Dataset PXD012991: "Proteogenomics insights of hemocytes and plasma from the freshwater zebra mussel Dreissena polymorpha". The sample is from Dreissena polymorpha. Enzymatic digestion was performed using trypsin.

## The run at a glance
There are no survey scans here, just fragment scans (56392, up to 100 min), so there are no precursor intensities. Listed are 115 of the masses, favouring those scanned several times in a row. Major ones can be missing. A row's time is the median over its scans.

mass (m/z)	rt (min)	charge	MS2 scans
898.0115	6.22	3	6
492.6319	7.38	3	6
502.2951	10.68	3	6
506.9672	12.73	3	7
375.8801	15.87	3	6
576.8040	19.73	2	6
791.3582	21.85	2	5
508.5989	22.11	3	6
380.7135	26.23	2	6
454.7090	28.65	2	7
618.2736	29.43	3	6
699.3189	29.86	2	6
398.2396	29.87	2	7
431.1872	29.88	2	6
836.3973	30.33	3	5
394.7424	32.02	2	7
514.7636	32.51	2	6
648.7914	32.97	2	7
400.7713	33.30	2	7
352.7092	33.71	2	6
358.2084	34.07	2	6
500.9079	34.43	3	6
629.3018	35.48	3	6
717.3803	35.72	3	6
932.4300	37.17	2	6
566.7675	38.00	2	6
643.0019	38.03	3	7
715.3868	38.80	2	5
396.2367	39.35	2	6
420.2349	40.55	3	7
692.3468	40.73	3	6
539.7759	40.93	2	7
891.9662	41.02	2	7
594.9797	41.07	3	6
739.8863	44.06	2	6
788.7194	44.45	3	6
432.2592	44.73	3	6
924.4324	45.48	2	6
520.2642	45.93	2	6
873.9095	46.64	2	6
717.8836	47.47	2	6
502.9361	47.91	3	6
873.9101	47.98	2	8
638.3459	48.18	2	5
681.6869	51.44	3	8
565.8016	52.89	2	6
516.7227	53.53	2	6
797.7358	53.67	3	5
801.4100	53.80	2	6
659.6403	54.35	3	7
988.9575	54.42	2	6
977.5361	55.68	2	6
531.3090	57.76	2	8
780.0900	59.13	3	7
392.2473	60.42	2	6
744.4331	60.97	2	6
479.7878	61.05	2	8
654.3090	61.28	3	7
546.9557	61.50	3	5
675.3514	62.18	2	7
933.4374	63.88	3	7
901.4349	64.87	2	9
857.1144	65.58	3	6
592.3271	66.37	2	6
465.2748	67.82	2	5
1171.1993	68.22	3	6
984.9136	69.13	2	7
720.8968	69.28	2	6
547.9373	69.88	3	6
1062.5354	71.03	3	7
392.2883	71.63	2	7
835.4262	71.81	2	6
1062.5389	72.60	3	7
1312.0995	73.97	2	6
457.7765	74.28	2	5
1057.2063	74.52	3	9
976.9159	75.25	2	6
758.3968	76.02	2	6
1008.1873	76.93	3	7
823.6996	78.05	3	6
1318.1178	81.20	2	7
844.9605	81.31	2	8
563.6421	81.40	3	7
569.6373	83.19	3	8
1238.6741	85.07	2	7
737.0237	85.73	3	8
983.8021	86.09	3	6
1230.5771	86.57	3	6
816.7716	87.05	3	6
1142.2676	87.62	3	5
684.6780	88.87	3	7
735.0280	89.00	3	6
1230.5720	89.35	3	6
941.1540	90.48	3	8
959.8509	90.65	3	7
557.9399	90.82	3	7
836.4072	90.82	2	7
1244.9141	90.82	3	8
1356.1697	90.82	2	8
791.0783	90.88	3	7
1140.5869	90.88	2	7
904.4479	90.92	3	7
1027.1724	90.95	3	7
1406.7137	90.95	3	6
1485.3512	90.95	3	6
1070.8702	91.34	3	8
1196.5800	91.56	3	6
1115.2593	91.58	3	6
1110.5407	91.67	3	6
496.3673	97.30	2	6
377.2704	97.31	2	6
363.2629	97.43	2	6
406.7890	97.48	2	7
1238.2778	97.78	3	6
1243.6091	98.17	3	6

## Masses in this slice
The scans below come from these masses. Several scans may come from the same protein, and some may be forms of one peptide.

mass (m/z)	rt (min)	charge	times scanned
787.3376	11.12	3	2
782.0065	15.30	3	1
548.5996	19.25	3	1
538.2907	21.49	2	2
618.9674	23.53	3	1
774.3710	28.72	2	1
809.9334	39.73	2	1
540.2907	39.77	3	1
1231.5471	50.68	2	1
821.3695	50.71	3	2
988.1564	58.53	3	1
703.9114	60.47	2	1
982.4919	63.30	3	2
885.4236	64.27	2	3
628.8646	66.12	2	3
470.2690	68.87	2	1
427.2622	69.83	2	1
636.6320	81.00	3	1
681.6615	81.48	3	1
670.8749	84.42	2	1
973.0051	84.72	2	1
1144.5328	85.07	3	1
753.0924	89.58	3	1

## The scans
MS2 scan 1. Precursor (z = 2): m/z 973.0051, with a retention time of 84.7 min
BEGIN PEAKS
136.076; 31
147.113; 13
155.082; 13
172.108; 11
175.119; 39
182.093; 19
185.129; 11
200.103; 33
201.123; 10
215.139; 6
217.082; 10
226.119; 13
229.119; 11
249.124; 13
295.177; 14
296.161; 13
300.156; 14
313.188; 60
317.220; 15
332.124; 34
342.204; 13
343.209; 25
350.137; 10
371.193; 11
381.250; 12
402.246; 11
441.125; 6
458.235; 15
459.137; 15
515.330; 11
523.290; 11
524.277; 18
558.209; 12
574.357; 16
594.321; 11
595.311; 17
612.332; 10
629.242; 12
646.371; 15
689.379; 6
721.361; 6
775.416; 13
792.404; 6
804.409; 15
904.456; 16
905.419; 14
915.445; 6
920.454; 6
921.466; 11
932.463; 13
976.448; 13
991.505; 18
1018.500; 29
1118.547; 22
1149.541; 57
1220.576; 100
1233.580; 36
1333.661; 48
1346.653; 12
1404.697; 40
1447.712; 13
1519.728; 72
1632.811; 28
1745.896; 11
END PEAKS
Peak annotations: 175.119 (y1) | 402.246 (y3) | 515.330 (y4) | 646.371 (y5) | 775.416 (y6) | 904.456 (y7) | 1018.500 (y8) | 1149.541 (y9) | 1220.576 (y10) | 1333.661 (y11) | 1404.697 (y12) | 1519.728 (y13) | 1632.811 (y14) | 1745.896 (y15) | 200.103 (b2) | 313.188 (b3) | 612.332 (b6) | 182.093 (b2-H2O) | 295.177 (b3-H2O) | 296.161 (b3-NH3) | 523.290 (b5-H2O) | 524.277 (b5-NH3) | 594.321 (b6-H2O) | 595.311 (b6-NH3) | 172.108 (a2) | 185.129 (int AL) | 201.123 (int ID-CO) | 229.119 (int ID) | 300.156 (int IDA) | 342.204 (int LID) | 371.193 (int DALA)
Top candidate: QALIDALAMNEEMLLNR [fairly confident]
Protein: RRM domain-containing protein (DPMN_076466, A0A9D4BQJ2)
Probable second peptide in the scan: DSFFTIDWQDDGTVGIK (2+), giving 147.113 (y1) | 317.220 (y3) | 350.137 (b3) | 574.357 (y6) | 689.379 (y7) | 804.409 (y8) | 932.463 (y9) | 1118.547 (y10) | 1233.580 (y11) | 1346.653 (y12) | 1447.712 (y13)

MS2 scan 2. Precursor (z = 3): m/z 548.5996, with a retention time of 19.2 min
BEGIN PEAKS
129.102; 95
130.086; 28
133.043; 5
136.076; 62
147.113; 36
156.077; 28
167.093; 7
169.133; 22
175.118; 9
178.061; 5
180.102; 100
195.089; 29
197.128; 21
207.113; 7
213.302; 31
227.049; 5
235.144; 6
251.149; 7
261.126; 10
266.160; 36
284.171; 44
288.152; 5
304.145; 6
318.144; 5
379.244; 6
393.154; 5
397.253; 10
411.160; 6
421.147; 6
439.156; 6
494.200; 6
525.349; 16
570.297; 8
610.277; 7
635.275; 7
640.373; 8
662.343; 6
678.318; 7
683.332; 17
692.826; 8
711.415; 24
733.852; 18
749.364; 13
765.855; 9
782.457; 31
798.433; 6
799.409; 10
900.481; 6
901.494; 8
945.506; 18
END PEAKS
Peak annotations: 147.113 (y1) | 284.171 (y2) | 397.253 (y3) | 525.349 (y4) | 640.373 (y5) | 711.415 (y6) | 782.457 (y7) | 945.506 (y8) | 570.297 (y10^2) | 765.855 (y13^2) | 261.126 (b2) | 129.102 (y1-H2O) | 130.086 (y1-NH3) | 266.160 (y2-H2O) | 379.244 (y3-H2O) | 683.332 (y12-H2O^2) | 733.852 (y13-CH4SO^2) | 197.128 (b2-CH4SO) | 635.275 (b6-CH4SO) | 439.156 (int EDGH) | 136.076 (immonium Y)
Top candidate: LM(ox)EDGHYAADKIHK [confident]
Protein: Uncharacterized protein (DPMN_099612, A0A9D4LEC4)

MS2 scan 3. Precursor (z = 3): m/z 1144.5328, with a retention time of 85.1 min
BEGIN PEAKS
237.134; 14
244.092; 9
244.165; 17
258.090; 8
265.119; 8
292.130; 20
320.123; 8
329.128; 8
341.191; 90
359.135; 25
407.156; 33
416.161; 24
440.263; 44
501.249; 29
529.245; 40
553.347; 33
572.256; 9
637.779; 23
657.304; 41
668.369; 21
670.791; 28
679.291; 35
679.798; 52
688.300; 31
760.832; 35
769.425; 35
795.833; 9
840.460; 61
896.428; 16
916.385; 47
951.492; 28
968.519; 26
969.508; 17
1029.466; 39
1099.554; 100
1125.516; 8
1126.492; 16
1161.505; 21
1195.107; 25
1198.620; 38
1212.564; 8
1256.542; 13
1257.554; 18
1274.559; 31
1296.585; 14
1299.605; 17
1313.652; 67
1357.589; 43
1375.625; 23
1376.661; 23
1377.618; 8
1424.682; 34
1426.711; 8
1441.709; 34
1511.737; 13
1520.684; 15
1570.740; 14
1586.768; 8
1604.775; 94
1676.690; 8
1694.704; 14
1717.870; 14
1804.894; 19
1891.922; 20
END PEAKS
Peak annotations: 341.191 (y3) | 440.263 (y4) | 553.347 (y5) | 668.369 (y6) | 769.425 (y7) | 840.460 (y8) | 968.519 (y9) | 1099.554 (y10) | 1198.620 (y11) | 1313.652 (y12) | 1441.709 (y13) | 1604.775 (y14) | 1717.870 (y15) | 1804.894 (y16) | 1891.922 (y17) | 1586.768 (y29^2) | 258.090 (b2) | 359.135 (b3) | 416.161 (b4) | 529.245 (b5) | 657.304 (b6) | 916.385 (b9) | 1029.466 (b10) | 1274.559 (b12) | 1375.625 (b13) | 951.492 (y9-NH3) | 1424.682 (y13-NH3) | 1125.516 (b11-H2O) | 1126.492 (b11-NH3) | 1256.542 (b12-H2O) | 1357.589 (b13-H2O) | 1694.704 (b16-H2O) | 501.249 (a5) | 237.134 (int VH) | 244.092 (int QD) | 265.119 (int TY) | 292.130 (int YQ) | 407.156 (int YQD) | 1257.554 (b12-H2O+i)
Top candidate: C(cam)PTGIQSGDLNMTYSSIYQDVMQATDIVHGK isolated at M+2 [fairly confident] or PC(cam)TGIQSGDLNMTYSSIYQDVMQATDIVHGK isolated at M+2 [doubtful]
The order of two neighbouring residues is in doubt.
Protein: Cytosolic purine 5'-nucleotidase (DPMN_164379, A0A9D4IW24)

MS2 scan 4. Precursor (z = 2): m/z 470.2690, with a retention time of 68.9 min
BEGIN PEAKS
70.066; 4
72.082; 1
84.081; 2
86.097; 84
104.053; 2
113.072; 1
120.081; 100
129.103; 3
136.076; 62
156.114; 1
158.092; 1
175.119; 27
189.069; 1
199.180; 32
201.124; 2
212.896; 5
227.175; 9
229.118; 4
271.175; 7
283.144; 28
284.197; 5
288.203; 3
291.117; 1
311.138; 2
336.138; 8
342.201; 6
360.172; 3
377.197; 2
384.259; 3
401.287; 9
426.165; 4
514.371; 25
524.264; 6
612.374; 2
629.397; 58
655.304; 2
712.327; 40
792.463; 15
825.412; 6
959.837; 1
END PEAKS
Peak annotations: 175.119 (y1) | 288.203 (y2) | 401.287 (y3) | 514.371 (y4) | 629.397 (y5) | 792.463 (y6) | 311.138 (b2) | 426.165 (b3) | 158.092 (y1-NH3) | 271.175 (y2-NH3) | 384.259 (y3-NH3) | 612.374 (y5-NH3) | 283.144 (a2) | 201.124 (int DI-CO) | 229.118 (int DI) | 342.201 (int DIL) | 86.097 (immonium L/I) | 120.081 (immonium F) | 136.076 (immonium Y)
Top candidate: FYDILIR [fairly confident]
Protein: Programmed cell death protein 6 (DPMN_173092, A0A9D4E4F4)
Probable second peptide in the scan: LLGMFMAR (2+), giving 227.175 (b2) | 284.197 (b3) | 377.197 (y3) | 524.264 (y4) | 655.304 (y5) | 712.327 (y6) | 825.412 (y7)

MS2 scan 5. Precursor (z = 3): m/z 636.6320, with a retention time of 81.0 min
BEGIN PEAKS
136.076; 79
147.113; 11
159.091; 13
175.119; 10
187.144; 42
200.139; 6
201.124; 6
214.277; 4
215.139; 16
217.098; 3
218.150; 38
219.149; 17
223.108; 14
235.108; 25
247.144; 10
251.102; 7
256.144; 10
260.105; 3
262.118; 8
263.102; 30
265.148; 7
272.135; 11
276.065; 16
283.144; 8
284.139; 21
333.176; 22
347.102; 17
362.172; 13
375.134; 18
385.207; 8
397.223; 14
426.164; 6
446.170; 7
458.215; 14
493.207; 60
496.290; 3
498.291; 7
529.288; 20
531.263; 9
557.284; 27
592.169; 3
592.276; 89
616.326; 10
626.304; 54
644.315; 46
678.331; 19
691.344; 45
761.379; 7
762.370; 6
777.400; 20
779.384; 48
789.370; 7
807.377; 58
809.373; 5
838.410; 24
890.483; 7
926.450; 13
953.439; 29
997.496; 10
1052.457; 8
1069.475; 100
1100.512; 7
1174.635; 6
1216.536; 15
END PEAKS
Peak annotations: 147.113 (y1) | 218.150 (y2) | 333.176 (y3) | 493.207 (y4) | 592.276 (y5) | 691.344 (y6) | 838.410 (y7) | 953.439 (y8) | 1100.512 (y9) | 272.135 (b2) | 458.215 (b3) | 557.284 (b4) | 644.315 (b5) | 807.377 (b6) | 1069.475 (b8) | 1216.536 (b9) | 200.139 (y2-H2O) | 201.124 (y2-NH3) | 809.373 (y13-H2O^2) | 626.304 (b5-H2O) | 789.370 (b6-H2O) | 529.288 (a4) | 779.384 (a6) | 219.149 (int FV-CO) | 223.108 (int SY-CO) | 235.108 (int FD-CO) | 247.144 (int FV) | 251.102 (int SY) | 260.105 (int VC(cam)) | 263.102 (int FD) | 276.065 (int C(cam)D) | 347.102 (int C(cam)DA) | 362.172 (int DFV) | 375.134 (int VC(cam)D) | 426.164 (int YFD) | 446.170 (int VC(cam)DA) | 136.076 (immonium Y) | 159.091 (immonium W)
Top candidate: RDWVSYFDFVVC(cam)DAK isolated at M+1 [confident]
Protein: Cytosolic purine 5'-nucleotidase (DPMN_164379, A0A9D4IW24)

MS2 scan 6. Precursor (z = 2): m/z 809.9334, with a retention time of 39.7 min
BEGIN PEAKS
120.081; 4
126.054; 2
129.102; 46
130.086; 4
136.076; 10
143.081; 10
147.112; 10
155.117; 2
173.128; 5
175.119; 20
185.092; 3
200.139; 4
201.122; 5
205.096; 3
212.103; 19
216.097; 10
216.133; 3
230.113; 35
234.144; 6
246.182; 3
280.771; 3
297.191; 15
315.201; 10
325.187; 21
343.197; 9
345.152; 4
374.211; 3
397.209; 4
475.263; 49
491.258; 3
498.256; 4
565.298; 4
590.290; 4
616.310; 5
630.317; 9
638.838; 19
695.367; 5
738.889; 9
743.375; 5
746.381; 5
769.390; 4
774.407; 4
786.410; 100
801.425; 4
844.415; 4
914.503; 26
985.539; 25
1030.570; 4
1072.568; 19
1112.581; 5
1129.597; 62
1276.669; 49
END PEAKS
Peak annotations: 175.119 (y1) | 374.211 (y3) | 475.263 (y4) | 590.290 (y5) | 786.410 (y7) | 914.503 (y8) | 985.539 (y9) | 1072.568 (y10) | 1129.597 (y11) | 565.298 (y11^2) | 1276.669 (y12) | 638.838 (y12^2) | 695.367 (y13^2) | 738.889 (y14^2) | 774.407 (y15^2) | 143.081 (b2) | 230.113 (b3) | 343.197 (b4) | 769.390 (y7-NH3) | 1112.581 (y11-NH3) | 630.317 (y12-NH3^2) | 212.103 (b3-H2O) | 325.187 (b4-H2O) | 616.310 (b7-H2O) | 315.201 (a4) | 801.425 (prec-NH3^2) | 173.128 (int SI-CO) | 200.139 (int AK) | 201.122 (int SI) | 205.096 (int FG) | 216.097 (int GSA) | 297.191 (int AKP) | 120.081 (immonium F)
Top candidate: AASIFGSAKPVDTAQR [confident]
Protein: RRM domain-containing protein (DPMN_076466, A0A9D4BQJ2)

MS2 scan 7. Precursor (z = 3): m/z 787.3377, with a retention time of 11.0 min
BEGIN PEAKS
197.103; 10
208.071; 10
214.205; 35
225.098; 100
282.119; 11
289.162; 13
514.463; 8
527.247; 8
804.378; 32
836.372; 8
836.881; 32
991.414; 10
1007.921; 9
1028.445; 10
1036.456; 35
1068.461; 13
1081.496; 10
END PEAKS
Peak annotations: 289.162 (y2) | 804.378 (y6) | 836.372 (y14^2) | 1068.461 (y18^2) | 225.098 (b2) | 282.119 (b3) | 1081.496 (y9-CH4SO) | 1036.456 (y18-CH4SO^2) | 197.103 (a2)
Top candidate: SHGYEDTRPGDM(ox)HGEEKENR [fairly confident]
Protein: RRM domain-containing protein (DPMN_076466, A0A9D4BQJ2)

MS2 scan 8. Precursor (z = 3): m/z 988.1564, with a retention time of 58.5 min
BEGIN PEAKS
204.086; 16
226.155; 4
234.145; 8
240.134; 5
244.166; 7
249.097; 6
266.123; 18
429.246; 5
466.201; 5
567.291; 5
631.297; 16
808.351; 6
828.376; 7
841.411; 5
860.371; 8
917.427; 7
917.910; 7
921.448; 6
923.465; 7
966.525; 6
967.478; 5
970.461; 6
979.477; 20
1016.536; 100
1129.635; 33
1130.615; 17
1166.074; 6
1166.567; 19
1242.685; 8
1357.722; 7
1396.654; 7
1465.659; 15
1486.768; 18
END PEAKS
Peak annotations: 1016.536 (y9) | 1129.635 (y10) | 1242.685 (y11) | 1357.722 (y12) | 1486.768 (y13) | 1166.074 (y21^2) | 240.134 (b3) | 631.297 (b6) | 860.371 (b16^2) | 567.291 (b6-CH4SO) | 1166.567 (y21^2+i)
Top candidate: APAMLM(ox)PHESTVGHEDILPSNEIITSR isolated at M+1 [tentative] or APAM(ox)LMPHESTVGHEDILPSNEIITSR isolated at M+1 [doubtful]
Positional isomers that this scan does not fully resolve.
Protein: Cytosolic purine 5'-nucleotidase (DPMN_164379, A0A9D4IW24)

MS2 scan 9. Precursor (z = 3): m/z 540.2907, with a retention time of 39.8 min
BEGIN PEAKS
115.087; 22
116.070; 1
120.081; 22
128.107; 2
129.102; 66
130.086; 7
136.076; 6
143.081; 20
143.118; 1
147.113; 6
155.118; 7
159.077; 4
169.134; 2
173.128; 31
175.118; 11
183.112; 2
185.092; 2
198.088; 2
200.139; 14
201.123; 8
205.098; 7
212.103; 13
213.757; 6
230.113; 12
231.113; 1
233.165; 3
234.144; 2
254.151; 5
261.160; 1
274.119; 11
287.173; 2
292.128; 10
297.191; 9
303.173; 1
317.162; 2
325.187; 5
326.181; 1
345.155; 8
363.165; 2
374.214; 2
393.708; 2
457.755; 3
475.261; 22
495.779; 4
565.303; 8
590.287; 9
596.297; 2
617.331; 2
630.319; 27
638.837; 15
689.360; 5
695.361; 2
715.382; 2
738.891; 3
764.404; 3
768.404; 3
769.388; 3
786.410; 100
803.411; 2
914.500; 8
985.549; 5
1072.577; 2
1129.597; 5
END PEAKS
Same neutral mass as scan 6, in a different charge state and at about the same time. Shared peaks include scan 6's y7, y8, y9, y10, y11, y11^2, y12^2 and y14^2.
Peak annotations: 175.118 (y1) | 303.173 (y2) | 374.214 (y3) | 475.261 (y4) | 590.287 (y5) | 689.360 (y6) | 786.410 (y7) | 393.708 (y7^2) | 914.500 (y8) | 457.755 (y8^2) | 985.549 (y9) | 1072.577 (y10) | 1129.597 (y11) | 565.303 (y11^2) | 638.837 (y12^2) | 738.891 (y14^2) | 143.081 (b2) | 230.113 (b3) | 768.404 (y7-H2O) | 769.388 (y7-NH3) | 630.319 (y12-NH3^2) | 212.103 (b3-H2O) | 325.187 (b4-H2O) | 115.087 (a2) | 159.077 (int AS) | 173.128 (int SI-CO) | 183.112 (int SI-H2O) | 200.139 (int AK) | 201.123 (int SI) | 205.098 (int FG) | 233.165 (int IF-CO) | 261.160 (int IF) | 274.119 (int FGS-H2O) | 287.173 (int SAK) | 292.128 (int FGS) | 297.191 (int AKP) | 363.165 (int FGSA) | 120.081 (immonium F)
Top candidate: AASIFGSAKPVDTAQR [confident]
Protein: RRM domain-containing protein (DPMN_076466, A0A9D4BQJ2)

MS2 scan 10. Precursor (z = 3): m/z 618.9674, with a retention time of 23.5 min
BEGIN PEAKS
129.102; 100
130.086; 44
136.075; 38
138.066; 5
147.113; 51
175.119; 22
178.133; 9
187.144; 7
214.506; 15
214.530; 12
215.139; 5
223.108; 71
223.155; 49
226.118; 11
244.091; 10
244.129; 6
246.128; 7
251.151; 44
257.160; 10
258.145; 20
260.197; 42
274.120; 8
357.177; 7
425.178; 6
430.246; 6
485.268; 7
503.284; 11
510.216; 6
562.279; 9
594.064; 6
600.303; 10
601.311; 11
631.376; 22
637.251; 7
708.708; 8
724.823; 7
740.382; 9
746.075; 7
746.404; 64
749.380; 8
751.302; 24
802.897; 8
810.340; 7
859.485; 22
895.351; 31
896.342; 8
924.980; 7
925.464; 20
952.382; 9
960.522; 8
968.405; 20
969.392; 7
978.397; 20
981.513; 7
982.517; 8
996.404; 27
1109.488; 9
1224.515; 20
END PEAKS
Peak annotations: 147.113 (y1) | 260.197 (y2) | 503.284 (y4) | 631.376 (y5) | 746.404 (y6) | 859.485 (y7) | 430.246 (y7^2) | 960.522 (y8) | 802.897 (y14^2) | 637.251 (b5) | 751.302 (b6) | 895.351 (b8) | 996.404 (b9) | 1109.488 (b10) | 1224.515 (b11) | 129.102 (y1-H2O) | 130.086 (y1-NH3) | 485.268 (y4-H2O) | 601.311 (y11-NH3^2) | 978.397 (b9-H2O) | 724.823 (b13-H2O^2) | 223.108 (a2) | 968.405 (a9) | 187.144 (int TI-CO) | 215.139 (int TI) | 244.091 (int NE) | 244.129 (int DK) | 357.177 (int NEL) | 136.075 (immonium Y)
Top candidate: SYDRDNSGTIDKNELK [confident]
Protein: Programmed cell death protein 6 (DPMN_173092, A0A9D4E4F4)

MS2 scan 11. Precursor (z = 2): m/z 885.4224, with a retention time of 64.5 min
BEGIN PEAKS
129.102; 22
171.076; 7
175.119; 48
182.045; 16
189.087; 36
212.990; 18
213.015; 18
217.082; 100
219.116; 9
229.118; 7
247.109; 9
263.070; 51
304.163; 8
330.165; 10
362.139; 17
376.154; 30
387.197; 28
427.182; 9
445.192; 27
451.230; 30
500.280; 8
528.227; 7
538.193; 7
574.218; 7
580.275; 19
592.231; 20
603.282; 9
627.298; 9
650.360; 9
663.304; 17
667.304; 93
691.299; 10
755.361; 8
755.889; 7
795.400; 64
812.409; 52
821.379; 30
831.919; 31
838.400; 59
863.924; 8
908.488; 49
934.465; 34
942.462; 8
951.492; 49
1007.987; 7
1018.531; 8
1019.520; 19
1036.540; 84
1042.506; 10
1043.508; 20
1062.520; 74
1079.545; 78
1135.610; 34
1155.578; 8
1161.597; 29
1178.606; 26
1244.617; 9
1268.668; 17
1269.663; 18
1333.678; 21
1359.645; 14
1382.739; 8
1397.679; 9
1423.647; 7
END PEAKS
Peak annotations: nothing assigned
Top candidate: no confident match

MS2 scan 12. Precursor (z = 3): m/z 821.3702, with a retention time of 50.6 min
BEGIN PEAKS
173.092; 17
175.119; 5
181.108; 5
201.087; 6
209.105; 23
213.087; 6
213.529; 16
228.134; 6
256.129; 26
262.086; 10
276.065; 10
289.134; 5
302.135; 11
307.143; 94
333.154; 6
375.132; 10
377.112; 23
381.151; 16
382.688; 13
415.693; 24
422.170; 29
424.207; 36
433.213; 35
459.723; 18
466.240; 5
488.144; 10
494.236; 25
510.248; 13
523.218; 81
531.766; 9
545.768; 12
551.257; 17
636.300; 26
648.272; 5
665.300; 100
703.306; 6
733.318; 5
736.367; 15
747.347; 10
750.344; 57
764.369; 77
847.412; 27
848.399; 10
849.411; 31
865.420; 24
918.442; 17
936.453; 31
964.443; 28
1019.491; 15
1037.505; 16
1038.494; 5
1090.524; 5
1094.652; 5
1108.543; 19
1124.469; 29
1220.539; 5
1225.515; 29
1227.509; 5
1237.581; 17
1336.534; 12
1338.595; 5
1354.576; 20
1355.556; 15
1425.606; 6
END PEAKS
Peak annotations: 307.143 (y2) | 422.170 (y3) | 523.218 (y4) | 636.300 (y5) | 750.344 (y6) | 849.411 (y7) | 964.443 (y8) | 1124.469 (y9) | 1225.515 (y10) | 1354.576 (y11) | 1425.606 (y12) | 209.105 (b2) | 381.151 (b4) | 494.236 (b5) | 551.257 (b6) | 665.300 (b7) | 333.154 (b7^2) | 764.369 (b8) | 382.688 (b8^2) | 865.420 (b9) | 433.213 (b9^2) | 936.453 (b10) | 1037.505 (b11) | 1108.543 (b12) | 1237.581 (b13) | 289.134 (y2-H2O) | 733.318 (y6-NH3) | 648.272 (b7-NH3) | 747.347 (b8-NH3) | 847.412 (b9-H2O) | 848.399 (b9-NH3) | 424.207 (b9-H2O^2) | 918.442 (b10-H2O) | 459.723 (b10-H2O^2) | 1019.491 (b11-H2O) | 510.248 (b11-H2O^2) | 1090.524 (b12-H2O) | 545.768 (b12-H2O^2) | 181.108 (a2) | 466.240 (a5) | 173.092 (int TA) | 201.087 (int AE) | 228.134 (int NI) | 262.086 (int TC(cam)) | 276.065 (int C(cam)D) | 302.135 (int TAE) | 375.132 (int C(cam)DV) | 377.112 (int TC(cam)D)
Top candidate: HAGDLGNVTATAETC(cam)DVNITDC(cam)K [confident]
Protein: Superoxide dismutase [Cu-Zn] (DPMN_042836, A0A9D4CZC2)

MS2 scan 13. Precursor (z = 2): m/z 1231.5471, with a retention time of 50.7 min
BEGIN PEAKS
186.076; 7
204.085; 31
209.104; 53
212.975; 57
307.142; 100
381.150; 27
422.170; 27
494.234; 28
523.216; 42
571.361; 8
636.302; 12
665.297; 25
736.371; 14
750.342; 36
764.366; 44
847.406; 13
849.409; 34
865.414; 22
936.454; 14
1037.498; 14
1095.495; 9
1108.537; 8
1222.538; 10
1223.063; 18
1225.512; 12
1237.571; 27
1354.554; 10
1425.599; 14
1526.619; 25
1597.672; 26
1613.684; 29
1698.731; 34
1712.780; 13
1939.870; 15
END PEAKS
The same neutral mass as scan 12, at another charge and at about the same time. Shared peaks include that scan's y3, y4, y5, y6, y7, y10, y11 and y12.
Peak annotations: 307.142 (y2) | 422.170 (y3) | 523.216 (y4) | 636.302 (y5) | 750.342 (y6) | 849.409 (y7) | 1225.512 (y10) | 1354.554 (y11) | 1425.599 (y12) | 1526.619 (y13) | 1597.672 (y14) | 1698.731 (y15) | 209.104 (b2) | 381.150 (b4) | 494.234 (b5) | 665.297 (b7) | 764.366 (b8) | 865.414 (b9) | 936.454 (b10) | 1037.498 (b11) | 1108.537 (b12) | 1237.571 (b13) | 1613.684 (b16) | 1939.870 (b19) | 847.406 (b9-H2O) | 736.371 (a8) | 1222.538 (prec-H2O^2)
Top candidate: HAGDLGNVTATAETC(cam)DVNITDC(cam)K [confident]
Protein: Superoxide dismutase [Cu-Zn] (DPMN_042836, A0A9D4CZC2)

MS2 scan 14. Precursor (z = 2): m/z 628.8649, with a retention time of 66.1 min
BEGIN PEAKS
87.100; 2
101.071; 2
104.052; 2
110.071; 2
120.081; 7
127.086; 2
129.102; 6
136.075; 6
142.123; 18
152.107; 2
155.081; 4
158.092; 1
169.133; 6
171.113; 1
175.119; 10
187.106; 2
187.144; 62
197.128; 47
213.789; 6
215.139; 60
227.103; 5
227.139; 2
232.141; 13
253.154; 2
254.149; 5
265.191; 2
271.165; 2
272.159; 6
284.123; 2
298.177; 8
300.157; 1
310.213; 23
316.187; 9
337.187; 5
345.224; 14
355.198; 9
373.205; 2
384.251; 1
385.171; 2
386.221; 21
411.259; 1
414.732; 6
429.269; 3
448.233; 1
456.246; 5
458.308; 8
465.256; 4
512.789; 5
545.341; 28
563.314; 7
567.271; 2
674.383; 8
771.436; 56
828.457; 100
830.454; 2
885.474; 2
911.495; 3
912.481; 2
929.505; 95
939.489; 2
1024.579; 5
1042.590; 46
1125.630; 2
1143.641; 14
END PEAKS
Peak annotations: 175.119 (y1) | 232.141 (y2) | 345.224 (y3) | 458.308 (y4) | 545.341 (y5) | 674.383 (y6) | 771.436 (y7) | 386.221 (y7^2) | 828.457 (y8) | 414.732 (y8^2) | 929.505 (y9) | 465.256 (y9^2) | 1042.590 (y10) | 1143.641 (y11) | 215.139 (b2) | 429.269 (b4) | 158.092 (y1-NH3) | 911.495 (y9-H2O) | 912.481 (y9-NH3) | 456.246 (y9-H2O^2) | 1024.579 (y10-H2O) | 512.789 (y10-H2O^2) | 1125.630 (y11-H2O) | 563.314 (y11-H2O^2) | 197.128 (b2-H2O) | 310.213 (b3-H2O) | 411.259 (b4-H2O) | 187.144 (a2) | 127.086 (int GP-CO) | 155.081 (int GP) | 171.113 (int IG) | 227.103 (int PE) | 254.149 (int LTG-H2O) | 272.159 (int LTG) | 284.123 (int GPE) | 298.177 (int TLT-H2O) | 316.187 (int TLT) | 373.205 (int TLTG) | 385.171 (int TGPE)
Top candidate: ITLTGPESIIGR [confident]
Protein: Superoxide dismutase [Cu-Zn] (DPMN_042836, A0A9D4CZC2)

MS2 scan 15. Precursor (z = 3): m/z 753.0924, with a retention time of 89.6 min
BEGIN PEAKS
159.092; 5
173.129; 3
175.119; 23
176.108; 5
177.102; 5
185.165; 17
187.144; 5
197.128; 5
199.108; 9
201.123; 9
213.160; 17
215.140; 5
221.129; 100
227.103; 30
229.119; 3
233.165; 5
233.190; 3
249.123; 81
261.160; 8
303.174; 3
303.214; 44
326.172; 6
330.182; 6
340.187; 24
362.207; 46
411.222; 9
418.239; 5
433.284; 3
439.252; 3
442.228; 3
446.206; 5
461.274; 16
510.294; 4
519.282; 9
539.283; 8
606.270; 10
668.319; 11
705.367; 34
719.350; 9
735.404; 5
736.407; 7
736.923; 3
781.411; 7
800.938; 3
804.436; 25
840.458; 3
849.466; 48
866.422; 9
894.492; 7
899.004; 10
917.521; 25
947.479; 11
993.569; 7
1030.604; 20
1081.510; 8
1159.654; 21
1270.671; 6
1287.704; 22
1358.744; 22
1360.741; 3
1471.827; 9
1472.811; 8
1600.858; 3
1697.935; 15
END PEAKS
Peak annotations: 175.119 (y1) | 303.214 (y2) | 418.239 (y3) | 705.367 (y5) | 804.436 (y6) | 917.521 (y7) | 1030.604 (y8) | 1159.654 (y9) | 1287.704 (y10) | 1358.744 (y11) | 1471.827 (y12) | 1600.858 (y13) | 800.938 (y13^2) | 1697.935 (y14) | 849.466 (y14^2) | 899.004 (y15^2) | 249.123 (b2) | 362.207 (b3) | 461.274 (b4) | 1270.671 (y10-NH3) | 840.458 (y14-H2O^2) | 221.129 (a2) | 433.284 (a4) | 185.165 (int LV-CO) | 197.128 (int VP) | 199.108 (int PE-CO) | 213.160 (int LV) | 227.103 (int PE) | 233.165 (int FL-CO) | 261.160 (int FL) | 326.172 (int VPE) | 340.187 (int PEL) | 411.222 (int PELA) | 439.252 (int VPEL) | 442.228 (int ELAQ) | 539.283 (int PELAQ) | 159.092 (immonium W)
Top candidate: TFLVVPELAQELLVWTDKR [confident]
Protein: Cytosolic purine 5'-nucleotidase (DPMN_164379, A0A9D4IW24)

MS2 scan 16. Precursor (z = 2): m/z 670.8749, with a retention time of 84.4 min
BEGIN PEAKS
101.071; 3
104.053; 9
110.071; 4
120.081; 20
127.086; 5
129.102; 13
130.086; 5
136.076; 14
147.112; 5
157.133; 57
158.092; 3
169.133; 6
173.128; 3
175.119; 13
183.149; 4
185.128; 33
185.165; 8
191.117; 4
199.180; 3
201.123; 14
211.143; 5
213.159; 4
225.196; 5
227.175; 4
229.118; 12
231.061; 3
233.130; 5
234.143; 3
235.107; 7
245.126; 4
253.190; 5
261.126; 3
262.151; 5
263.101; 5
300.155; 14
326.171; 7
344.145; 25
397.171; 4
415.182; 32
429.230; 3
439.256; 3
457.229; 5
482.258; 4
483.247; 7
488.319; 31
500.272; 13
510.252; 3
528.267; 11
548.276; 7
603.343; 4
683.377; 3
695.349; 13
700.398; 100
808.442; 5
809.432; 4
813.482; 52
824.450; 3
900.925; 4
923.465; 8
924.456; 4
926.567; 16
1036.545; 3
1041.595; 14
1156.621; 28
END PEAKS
Peak annotations: 175.119 (y1) | 262.151 (y2) | 488.319 (y4) | 603.343 (y5) | 700.398 (y6) | 813.482 (y7) | 926.567 (y8) | 1041.595 (y9) | 1156.621 (y10) | 185.128 (b2) | 300.155 (b3) | 415.182 (b4) | 528.267 (b5) | 158.092 (y1-NH3) | 245.126 (y2-NH3) | 683.377 (y6-NH3) | 397.171 (b4-H2O) | 510.252 (b5-H2O) | 157.133 (a2) | 500.272 (a5) | 173.128 (int LS-CO) | 183.149 (int LP-CO) | 199.180 (int IL-CO) | 201.123 (int LS) | 211.143 (int LP) | 227.175 (int IL) | 229.118 (int LD) | 231.061 (int DD) | 326.171 (int LPD) | 344.145 (int LDD) | 439.256 (int DILP) | 457.229 (int LDDI)
Top candidate: ALDDILPDLLSR [confident]
Protein: Translational activator GCN1 (DPMN_011178, A0A9D4S285)

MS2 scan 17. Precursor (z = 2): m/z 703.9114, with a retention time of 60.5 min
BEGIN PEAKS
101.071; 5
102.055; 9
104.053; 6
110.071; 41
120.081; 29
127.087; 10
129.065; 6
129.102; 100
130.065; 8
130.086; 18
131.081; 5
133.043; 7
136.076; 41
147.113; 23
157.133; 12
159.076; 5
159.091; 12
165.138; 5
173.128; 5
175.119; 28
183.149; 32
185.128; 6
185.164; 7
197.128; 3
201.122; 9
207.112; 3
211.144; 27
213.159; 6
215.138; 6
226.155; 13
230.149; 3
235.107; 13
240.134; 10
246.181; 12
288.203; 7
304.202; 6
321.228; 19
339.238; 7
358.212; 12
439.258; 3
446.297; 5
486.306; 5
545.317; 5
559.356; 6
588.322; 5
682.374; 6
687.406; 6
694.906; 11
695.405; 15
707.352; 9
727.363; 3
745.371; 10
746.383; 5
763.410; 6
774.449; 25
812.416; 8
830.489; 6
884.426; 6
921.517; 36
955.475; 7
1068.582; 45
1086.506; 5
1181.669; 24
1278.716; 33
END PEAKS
Peak annotations: 175.119 (y1) | 288.203 (y2) | 559.356 (y5) | 687.406 (y6) | 774.449 (y7) | 921.517 (y8) | 1068.582 (y9) | 1181.669 (y10) | 1278.716 (y11) | 226.155 (b2) | 339.238 (b3) | 486.306 (b4) | 321.228 (b3-H2O) | 694.906 (prec-H2O^2) | 695.405 (prec-NH3^2) | 358.212 (int PLF) | 101.071 (immonium Q) | 120.081 (immonium F)
Top candidate: KPLFFSQGTLLR [confident]
Protein: Cytosolic purine 5'-nucleotidase (DPMN_164379, A0A9D4IW24)

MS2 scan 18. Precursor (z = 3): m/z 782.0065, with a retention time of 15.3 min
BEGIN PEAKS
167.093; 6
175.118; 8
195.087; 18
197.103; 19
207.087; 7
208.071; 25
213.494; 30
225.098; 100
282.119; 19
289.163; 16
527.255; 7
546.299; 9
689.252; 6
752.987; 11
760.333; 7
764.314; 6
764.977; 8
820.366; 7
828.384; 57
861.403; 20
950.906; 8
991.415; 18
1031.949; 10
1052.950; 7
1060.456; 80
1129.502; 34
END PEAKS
Relative to scan 7, the neutral mass is about 15.99 Da lighter. The peaks in common include scan 7's b2, b3 and y2. Shifted by that mass, divided by the ion's charge: scan 7's y14^2 to 828.384, y18^2 to 1060.456.
Peak annotations: 175.118 (y1) | 289.163 (y2) | 546.299 (y4) | 861.403 (y7) | 1129.502 (y9) | 828.384 (y14^2) | 1031.949 (y17^2) | 1060.456 (y18^2) | 225.098 (b2) | 282.119 (b3) | 689.252 (b6) | 207.087 (b2-H2O) | 197.103 (a2) | 167.093 (int HG-CO) | 195.087 (int HG)
Top candidate: SHGYEDTRPGDMHGEEKENR [fairly confident]
Protein: RRM domain-containing protein (DPMN_076466, A0A9D4BQJ2)

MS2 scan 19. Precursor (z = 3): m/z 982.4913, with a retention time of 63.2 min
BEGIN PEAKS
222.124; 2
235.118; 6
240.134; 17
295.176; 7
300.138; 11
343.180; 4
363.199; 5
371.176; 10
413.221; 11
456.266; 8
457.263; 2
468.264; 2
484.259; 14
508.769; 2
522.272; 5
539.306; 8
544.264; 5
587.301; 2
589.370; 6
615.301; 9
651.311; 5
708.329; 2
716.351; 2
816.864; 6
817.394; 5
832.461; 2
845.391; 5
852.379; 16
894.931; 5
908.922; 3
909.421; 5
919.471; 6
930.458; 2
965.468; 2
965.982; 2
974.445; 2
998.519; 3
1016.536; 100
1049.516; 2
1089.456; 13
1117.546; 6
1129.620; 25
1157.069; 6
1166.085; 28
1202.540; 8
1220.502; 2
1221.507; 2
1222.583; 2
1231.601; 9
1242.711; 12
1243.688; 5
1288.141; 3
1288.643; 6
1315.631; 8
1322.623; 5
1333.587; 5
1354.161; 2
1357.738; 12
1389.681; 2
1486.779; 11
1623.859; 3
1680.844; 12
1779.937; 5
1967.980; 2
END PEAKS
Peak annotations: 363.199 (y3) | 589.370 (y5) | 832.461 (y7) | 919.471 (y8) | 1016.536 (y9) | 508.769 (y9^2) | 1129.620 (y10) | 1242.711 (y11) | 1357.738 (y12) | 1486.779 (y13) | 1623.859 (y14) | 1680.844 (y15) | 1779.937 (y16) | 1967.980 (y18) | 1117.546 (y20^2) | 1166.085 (y21^2) | 1231.601 (y22^2) | 1288.141 (y23^2) | 240.134 (b3) | 371.176 (b4) | 484.259 (b5) | 615.301 (b6) | 1322.623 (b13) | 852.379 (b16^2) | 908.922 (b17^2) | 965.468 (b18^2) | 998.519 (y9-H2O) | 1157.069 (y21-H2O^2) | 1222.583 (y22-H2O^2) | 222.124 (b3-H2O) | 343.180 (a4) | 456.266 (a5) | 587.301 (a6) | 235.118 (int PH) | 300.138 (int PAM) | 413.221 (int PAML) | 457.263 (int EIIT) | 544.264 (int PAMLM) | 651.311 (int PHESTV) | 909.421 (b17^2+i) | 1288.643 (y23^2+i)
Top candidate: APAMLMPHESTVGHEDILPSNEIITSR [confident]
Protein: Cytosolic purine 5'-nucleotidase (DPMN_164379, A0A9D4IW24)

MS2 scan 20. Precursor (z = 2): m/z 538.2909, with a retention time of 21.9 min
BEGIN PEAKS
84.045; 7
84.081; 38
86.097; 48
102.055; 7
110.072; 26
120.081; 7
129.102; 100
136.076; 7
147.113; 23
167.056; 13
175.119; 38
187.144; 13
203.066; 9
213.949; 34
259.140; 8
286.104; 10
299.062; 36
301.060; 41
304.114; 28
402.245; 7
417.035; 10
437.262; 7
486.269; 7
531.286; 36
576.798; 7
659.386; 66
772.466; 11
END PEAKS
Peak annotations: 175.119 (y1) | 402.245 (y3) | 531.286 (y4) | 659.386 (y5) | 772.466 (y6) | 437.262 (y7^2) | 203.066 (b2) | 304.114 (b3) | 286.104 (b3-H2O) | 84.045 (immonium E-H2O) | 84.081 (immonium K-NH3) | 86.097 (immonium L/I) | 102.055 (immonium E)
Top candidate: SDTLKENLR [confident]
Protein: Cytosolic purine 5'-nucleotidase (DPMN_164379, A0A9D4IW24)

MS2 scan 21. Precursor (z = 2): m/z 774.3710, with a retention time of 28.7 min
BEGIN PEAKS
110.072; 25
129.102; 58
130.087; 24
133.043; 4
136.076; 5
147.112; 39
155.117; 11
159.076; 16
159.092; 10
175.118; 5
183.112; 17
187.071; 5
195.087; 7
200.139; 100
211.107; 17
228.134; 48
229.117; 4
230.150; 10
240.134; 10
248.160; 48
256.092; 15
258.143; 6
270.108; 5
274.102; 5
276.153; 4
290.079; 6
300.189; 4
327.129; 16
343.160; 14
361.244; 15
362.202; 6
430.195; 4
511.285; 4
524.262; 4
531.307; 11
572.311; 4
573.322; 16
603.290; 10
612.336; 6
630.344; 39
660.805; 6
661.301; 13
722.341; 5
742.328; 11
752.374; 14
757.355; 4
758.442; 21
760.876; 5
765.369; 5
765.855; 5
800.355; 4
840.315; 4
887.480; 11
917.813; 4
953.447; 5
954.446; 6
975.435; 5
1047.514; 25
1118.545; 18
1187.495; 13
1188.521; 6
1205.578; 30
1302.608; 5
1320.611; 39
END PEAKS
Peak annotations: 147.112 (y1) | 248.160 (y2) | 361.244 (y3) | 573.322 (y5) | 630.344 (y6) | 758.442 (y7) | 887.480 (y8) | 1047.514 (y9) | 524.262 (y9^2) | 1118.545 (y10) | 1205.578 (y11) | 603.290 (y11^2) | 1320.611 (y12) | 660.805 (y12^2) | 228.134 (b2) | 343.160 (b3) | 430.195 (b4) | 1187.495 (b11) | 129.102 (y1-H2O) | 130.087 (y1-NH3) | 230.150 (y2-H2O) | 612.336 (y6-H2O) | 1302.608 (y12-H2O) | 211.107 (b2-NH3) | 200.139 (a2) | 765.369 (prec-H2O^2) | 765.855 (prec-NH3^2) | 159.076 (int SA) | 229.117 (int LD) | 240.134 (int EK-H2O) | 256.092 (int DSA-H2O) | 258.143 (int EK) | 270.108 (int GPD) | 274.102 (int DSA) | 290.079 (int C(cam)E) | 133.043 (immonium C(cam))
Top candidate: NLDSAC(cam)EKGPDITK [confident]
Protein: Cytosolic purine 5'-nucleotidase (DPMN_164379, A0A9D4IW24)

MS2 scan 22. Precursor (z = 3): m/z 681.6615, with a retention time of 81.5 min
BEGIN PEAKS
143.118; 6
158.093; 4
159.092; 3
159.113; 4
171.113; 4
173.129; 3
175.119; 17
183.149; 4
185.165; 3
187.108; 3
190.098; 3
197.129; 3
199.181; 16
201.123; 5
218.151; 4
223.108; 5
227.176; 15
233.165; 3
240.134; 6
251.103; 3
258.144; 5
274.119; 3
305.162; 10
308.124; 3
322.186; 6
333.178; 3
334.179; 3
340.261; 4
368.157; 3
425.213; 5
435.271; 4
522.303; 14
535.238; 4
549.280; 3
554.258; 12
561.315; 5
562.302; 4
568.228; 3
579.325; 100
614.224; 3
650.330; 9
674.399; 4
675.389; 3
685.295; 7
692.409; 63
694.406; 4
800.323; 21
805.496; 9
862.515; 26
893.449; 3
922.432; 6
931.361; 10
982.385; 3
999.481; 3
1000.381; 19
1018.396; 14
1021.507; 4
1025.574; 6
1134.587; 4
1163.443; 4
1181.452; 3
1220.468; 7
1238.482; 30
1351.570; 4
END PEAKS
Peak annotations: 175.119 (y1) | 322.186 (y2) | 435.271 (y3) | 522.303 (y4) | 579.325 (y5) | 692.409 (y6) | 805.496 (y7) | 862.515 (y8) | 1025.574 (y9) | 187.108 (b2) | 425.213 (b4) | 554.258 (b5) | 685.295 (b6) | 800.323 (b7) | 931.361 (b8) | 1018.396 (b9) | 1181.452 (b10) | 1238.482 (b11) | 1351.570 (b12) | 158.093 (y1-NH3) | 305.162 (y2-NH3) | 561.315 (y5-H2O) | 562.302 (y5-NH3) | 674.399 (y6-H2O) | 675.389 (y6-NH3) | 1000.381 (b9-H2O) | 1163.443 (b10-H2O) | 1220.468 (b11-H2O) | 159.113 (a2) | 143.118 (int GI-CO) | 171.113 (int GI) | 173.129 (int VT-CO) | 199.181 (int IL-CO) | 201.123 (int VT) | 223.108 (int SY-CO) | 227.176 (int IL) | 240.134 (int LGS-H2O) | 251.103 (int SY) | 258.144 (int LGS) | 308.124 (int SYG) | 368.157 (int THE)
Top candidate: SVTHEMDMSYGILGSLFR [confident]
Protein: Cytosolic purine 5'-nucleotidase (DPMN_164379, A0A9D4IW24)

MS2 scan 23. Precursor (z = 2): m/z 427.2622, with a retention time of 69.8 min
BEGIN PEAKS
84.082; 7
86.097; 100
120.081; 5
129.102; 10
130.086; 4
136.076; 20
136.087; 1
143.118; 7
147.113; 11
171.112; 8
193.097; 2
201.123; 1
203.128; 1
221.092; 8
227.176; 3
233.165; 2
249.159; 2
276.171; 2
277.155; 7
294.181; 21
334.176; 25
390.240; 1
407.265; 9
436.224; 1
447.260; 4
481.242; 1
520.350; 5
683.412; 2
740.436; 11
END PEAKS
Peak annotations: 147.113 (y1) | 407.265 (y3) | 520.350 (y4) | 683.412 (y5) | 171.112 (b2) | 334.176 (b3) | 447.260 (b4) | 129.102 (y1-H2O) | 130.086 (y1-NH3) | 390.240 (y3-NH3) | 143.118 (a2) | 249.159 (int YL-CO) | 277.155 (int YL) | 84.082 (immonium K-NH3) | 86.097 (immonium L/I) | 120.081 (immonium F) | 136.076 (immonium Y)
Top candidate: AVYLFLK [doubtful] or AVYIFLK [doubtful] or AVYLLFK [doubtful]
Protein: GST N-terminal domain-containing protein (DPMN_094177, A0A9D4L4N0), if the peptide is right

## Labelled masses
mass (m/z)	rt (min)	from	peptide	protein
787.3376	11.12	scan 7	SHGYEDTRPGDM(ox)HGEEKENR	RRM domain-containing protein (A0A9D4BQJ2)
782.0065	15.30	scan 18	SHGYEDTRPGDMHGEEKENR	RRM domain-containing protein (A0A9D4BQJ2)
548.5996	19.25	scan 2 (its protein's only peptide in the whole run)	LM(ox)EDGHYAADKIHK	Uncharacterized protein (A0A9D4LEC4) (rests on one peptide)
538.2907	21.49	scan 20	SDTLKENLR	Cytosolic purine 5'-nucleotidase (A0A9D4IW24)
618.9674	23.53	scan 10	SYDRDNSGTIDKNELK	Programmed cell death protein 6 (A0A9D4E4F4)
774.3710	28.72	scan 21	NLDSAC(cam)EKGPDITK	Cytosolic purine 5'-nucleotidase (A0A9D4IW24)
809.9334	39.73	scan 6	AASIFGSAKPVDTAQR	RRM domain-containing protein (A0A9D4BQJ2)
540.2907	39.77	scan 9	AASIFGSAKPVDTAQR	RRM domain-containing protein (A0A9D4BQJ2)
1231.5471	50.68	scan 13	HAGDLGNVTATAETC(cam)DVNITDC(cam)K	Superoxide dismutase [Cu-Zn] (A0A9D4CZC2)
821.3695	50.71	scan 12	HAGDLGNVTATAETC(cam)DVNITDC(cam)K	Superoxide dismutase [Cu-Zn] (A0A9D4CZC2)
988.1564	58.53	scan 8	APAMLM(ox)PHESTVGHEDILPSNEIITSR isolated at M+1 (site uncertain)	Cytosolic purine 5'-nucleotidase (A0A9D4IW24)
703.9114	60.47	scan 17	KPLFFSQGTLLR	Cytosolic purine 5'-nucleotidase (A0A9D4IW24)
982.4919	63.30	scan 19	APAMLMPHESTVGHEDILPSNEIITSR	Cytosolic purine 5'-nucleotidase (A0A9D4IW24)
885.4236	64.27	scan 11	no label	-
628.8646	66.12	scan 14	ITLTGPESIIGR	Superoxide dismutase [Cu-Zn] (A0A9D4CZC2)
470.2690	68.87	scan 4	FYDILIR	Programmed cell death protein 6 (A0A9D4E4F4)
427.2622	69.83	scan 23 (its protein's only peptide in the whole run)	AVYLFLK (only a guess)	GST N-terminal domain-containing protein (A0A9D4L4N0), if the peptide is right (rests on one peptide)
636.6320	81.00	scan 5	RDWVSYFDFVVC(cam)DAK isolated at M+1	Cytosolic purine 5'-nucleotidase (A0A9D4IW24)
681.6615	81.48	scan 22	SVTHEMDMSYGILGSLFR	Cytosolic purine 5'-nucleotidase (A0A9D4IW24)
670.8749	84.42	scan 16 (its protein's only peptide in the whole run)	ALDDILPDLLSR	Translational activator GCN1 (A0A9D4S285) (rests on one peptide)
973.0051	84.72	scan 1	QALIDALAMNEEMLLNR	RRM domain-containing protein (A0A9D4BQJ2)
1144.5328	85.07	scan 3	C(cam)PTGIQSGDLNMTYSSIYQDVMQATDIVHGK isolated at M+2	Cytosolic purine 5'-nucleotidase (A0A9D4IW24)
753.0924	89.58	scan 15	TFLVVPELAQELLVWTDKR	Cytosolic purine 5'-nucleotidase (A0A9D4IW24)

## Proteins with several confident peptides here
- Scans 1, 6, 7, 9 and 18: 3 peptides of RRM domain-containing protein (DPMN_076466, A0A9D4BQJ2). These scans cover residues 140-156, 419-434 and 464-483 of its 729 residues.
- Scans 3, 5, 8, 15, 17, 19, 20, 21 and 22: 8 peptides of Cytosolic purine 5'-nucleotidase (DPMN_164379, A0A9D4IW24). These scans cover residues 50-80, 146-172, 237-255, 274-287, 294-311, 348-374 and 402-410 of its 434 residues.
- Scans 4 and 10: 2 peptides of Programmed cell death protein 6 (DPMN_173092, A0A9D4E4F4). These scans cover residues 100-115 and 129-135 of its 191 residues.
- Scans 12, 13 and 14: 2 peptides of Superoxide dismutase [Cu-Zn] (DPMN_042836, A0A9D4CZC2). These scans cover residues 81-115 of its 153 residues.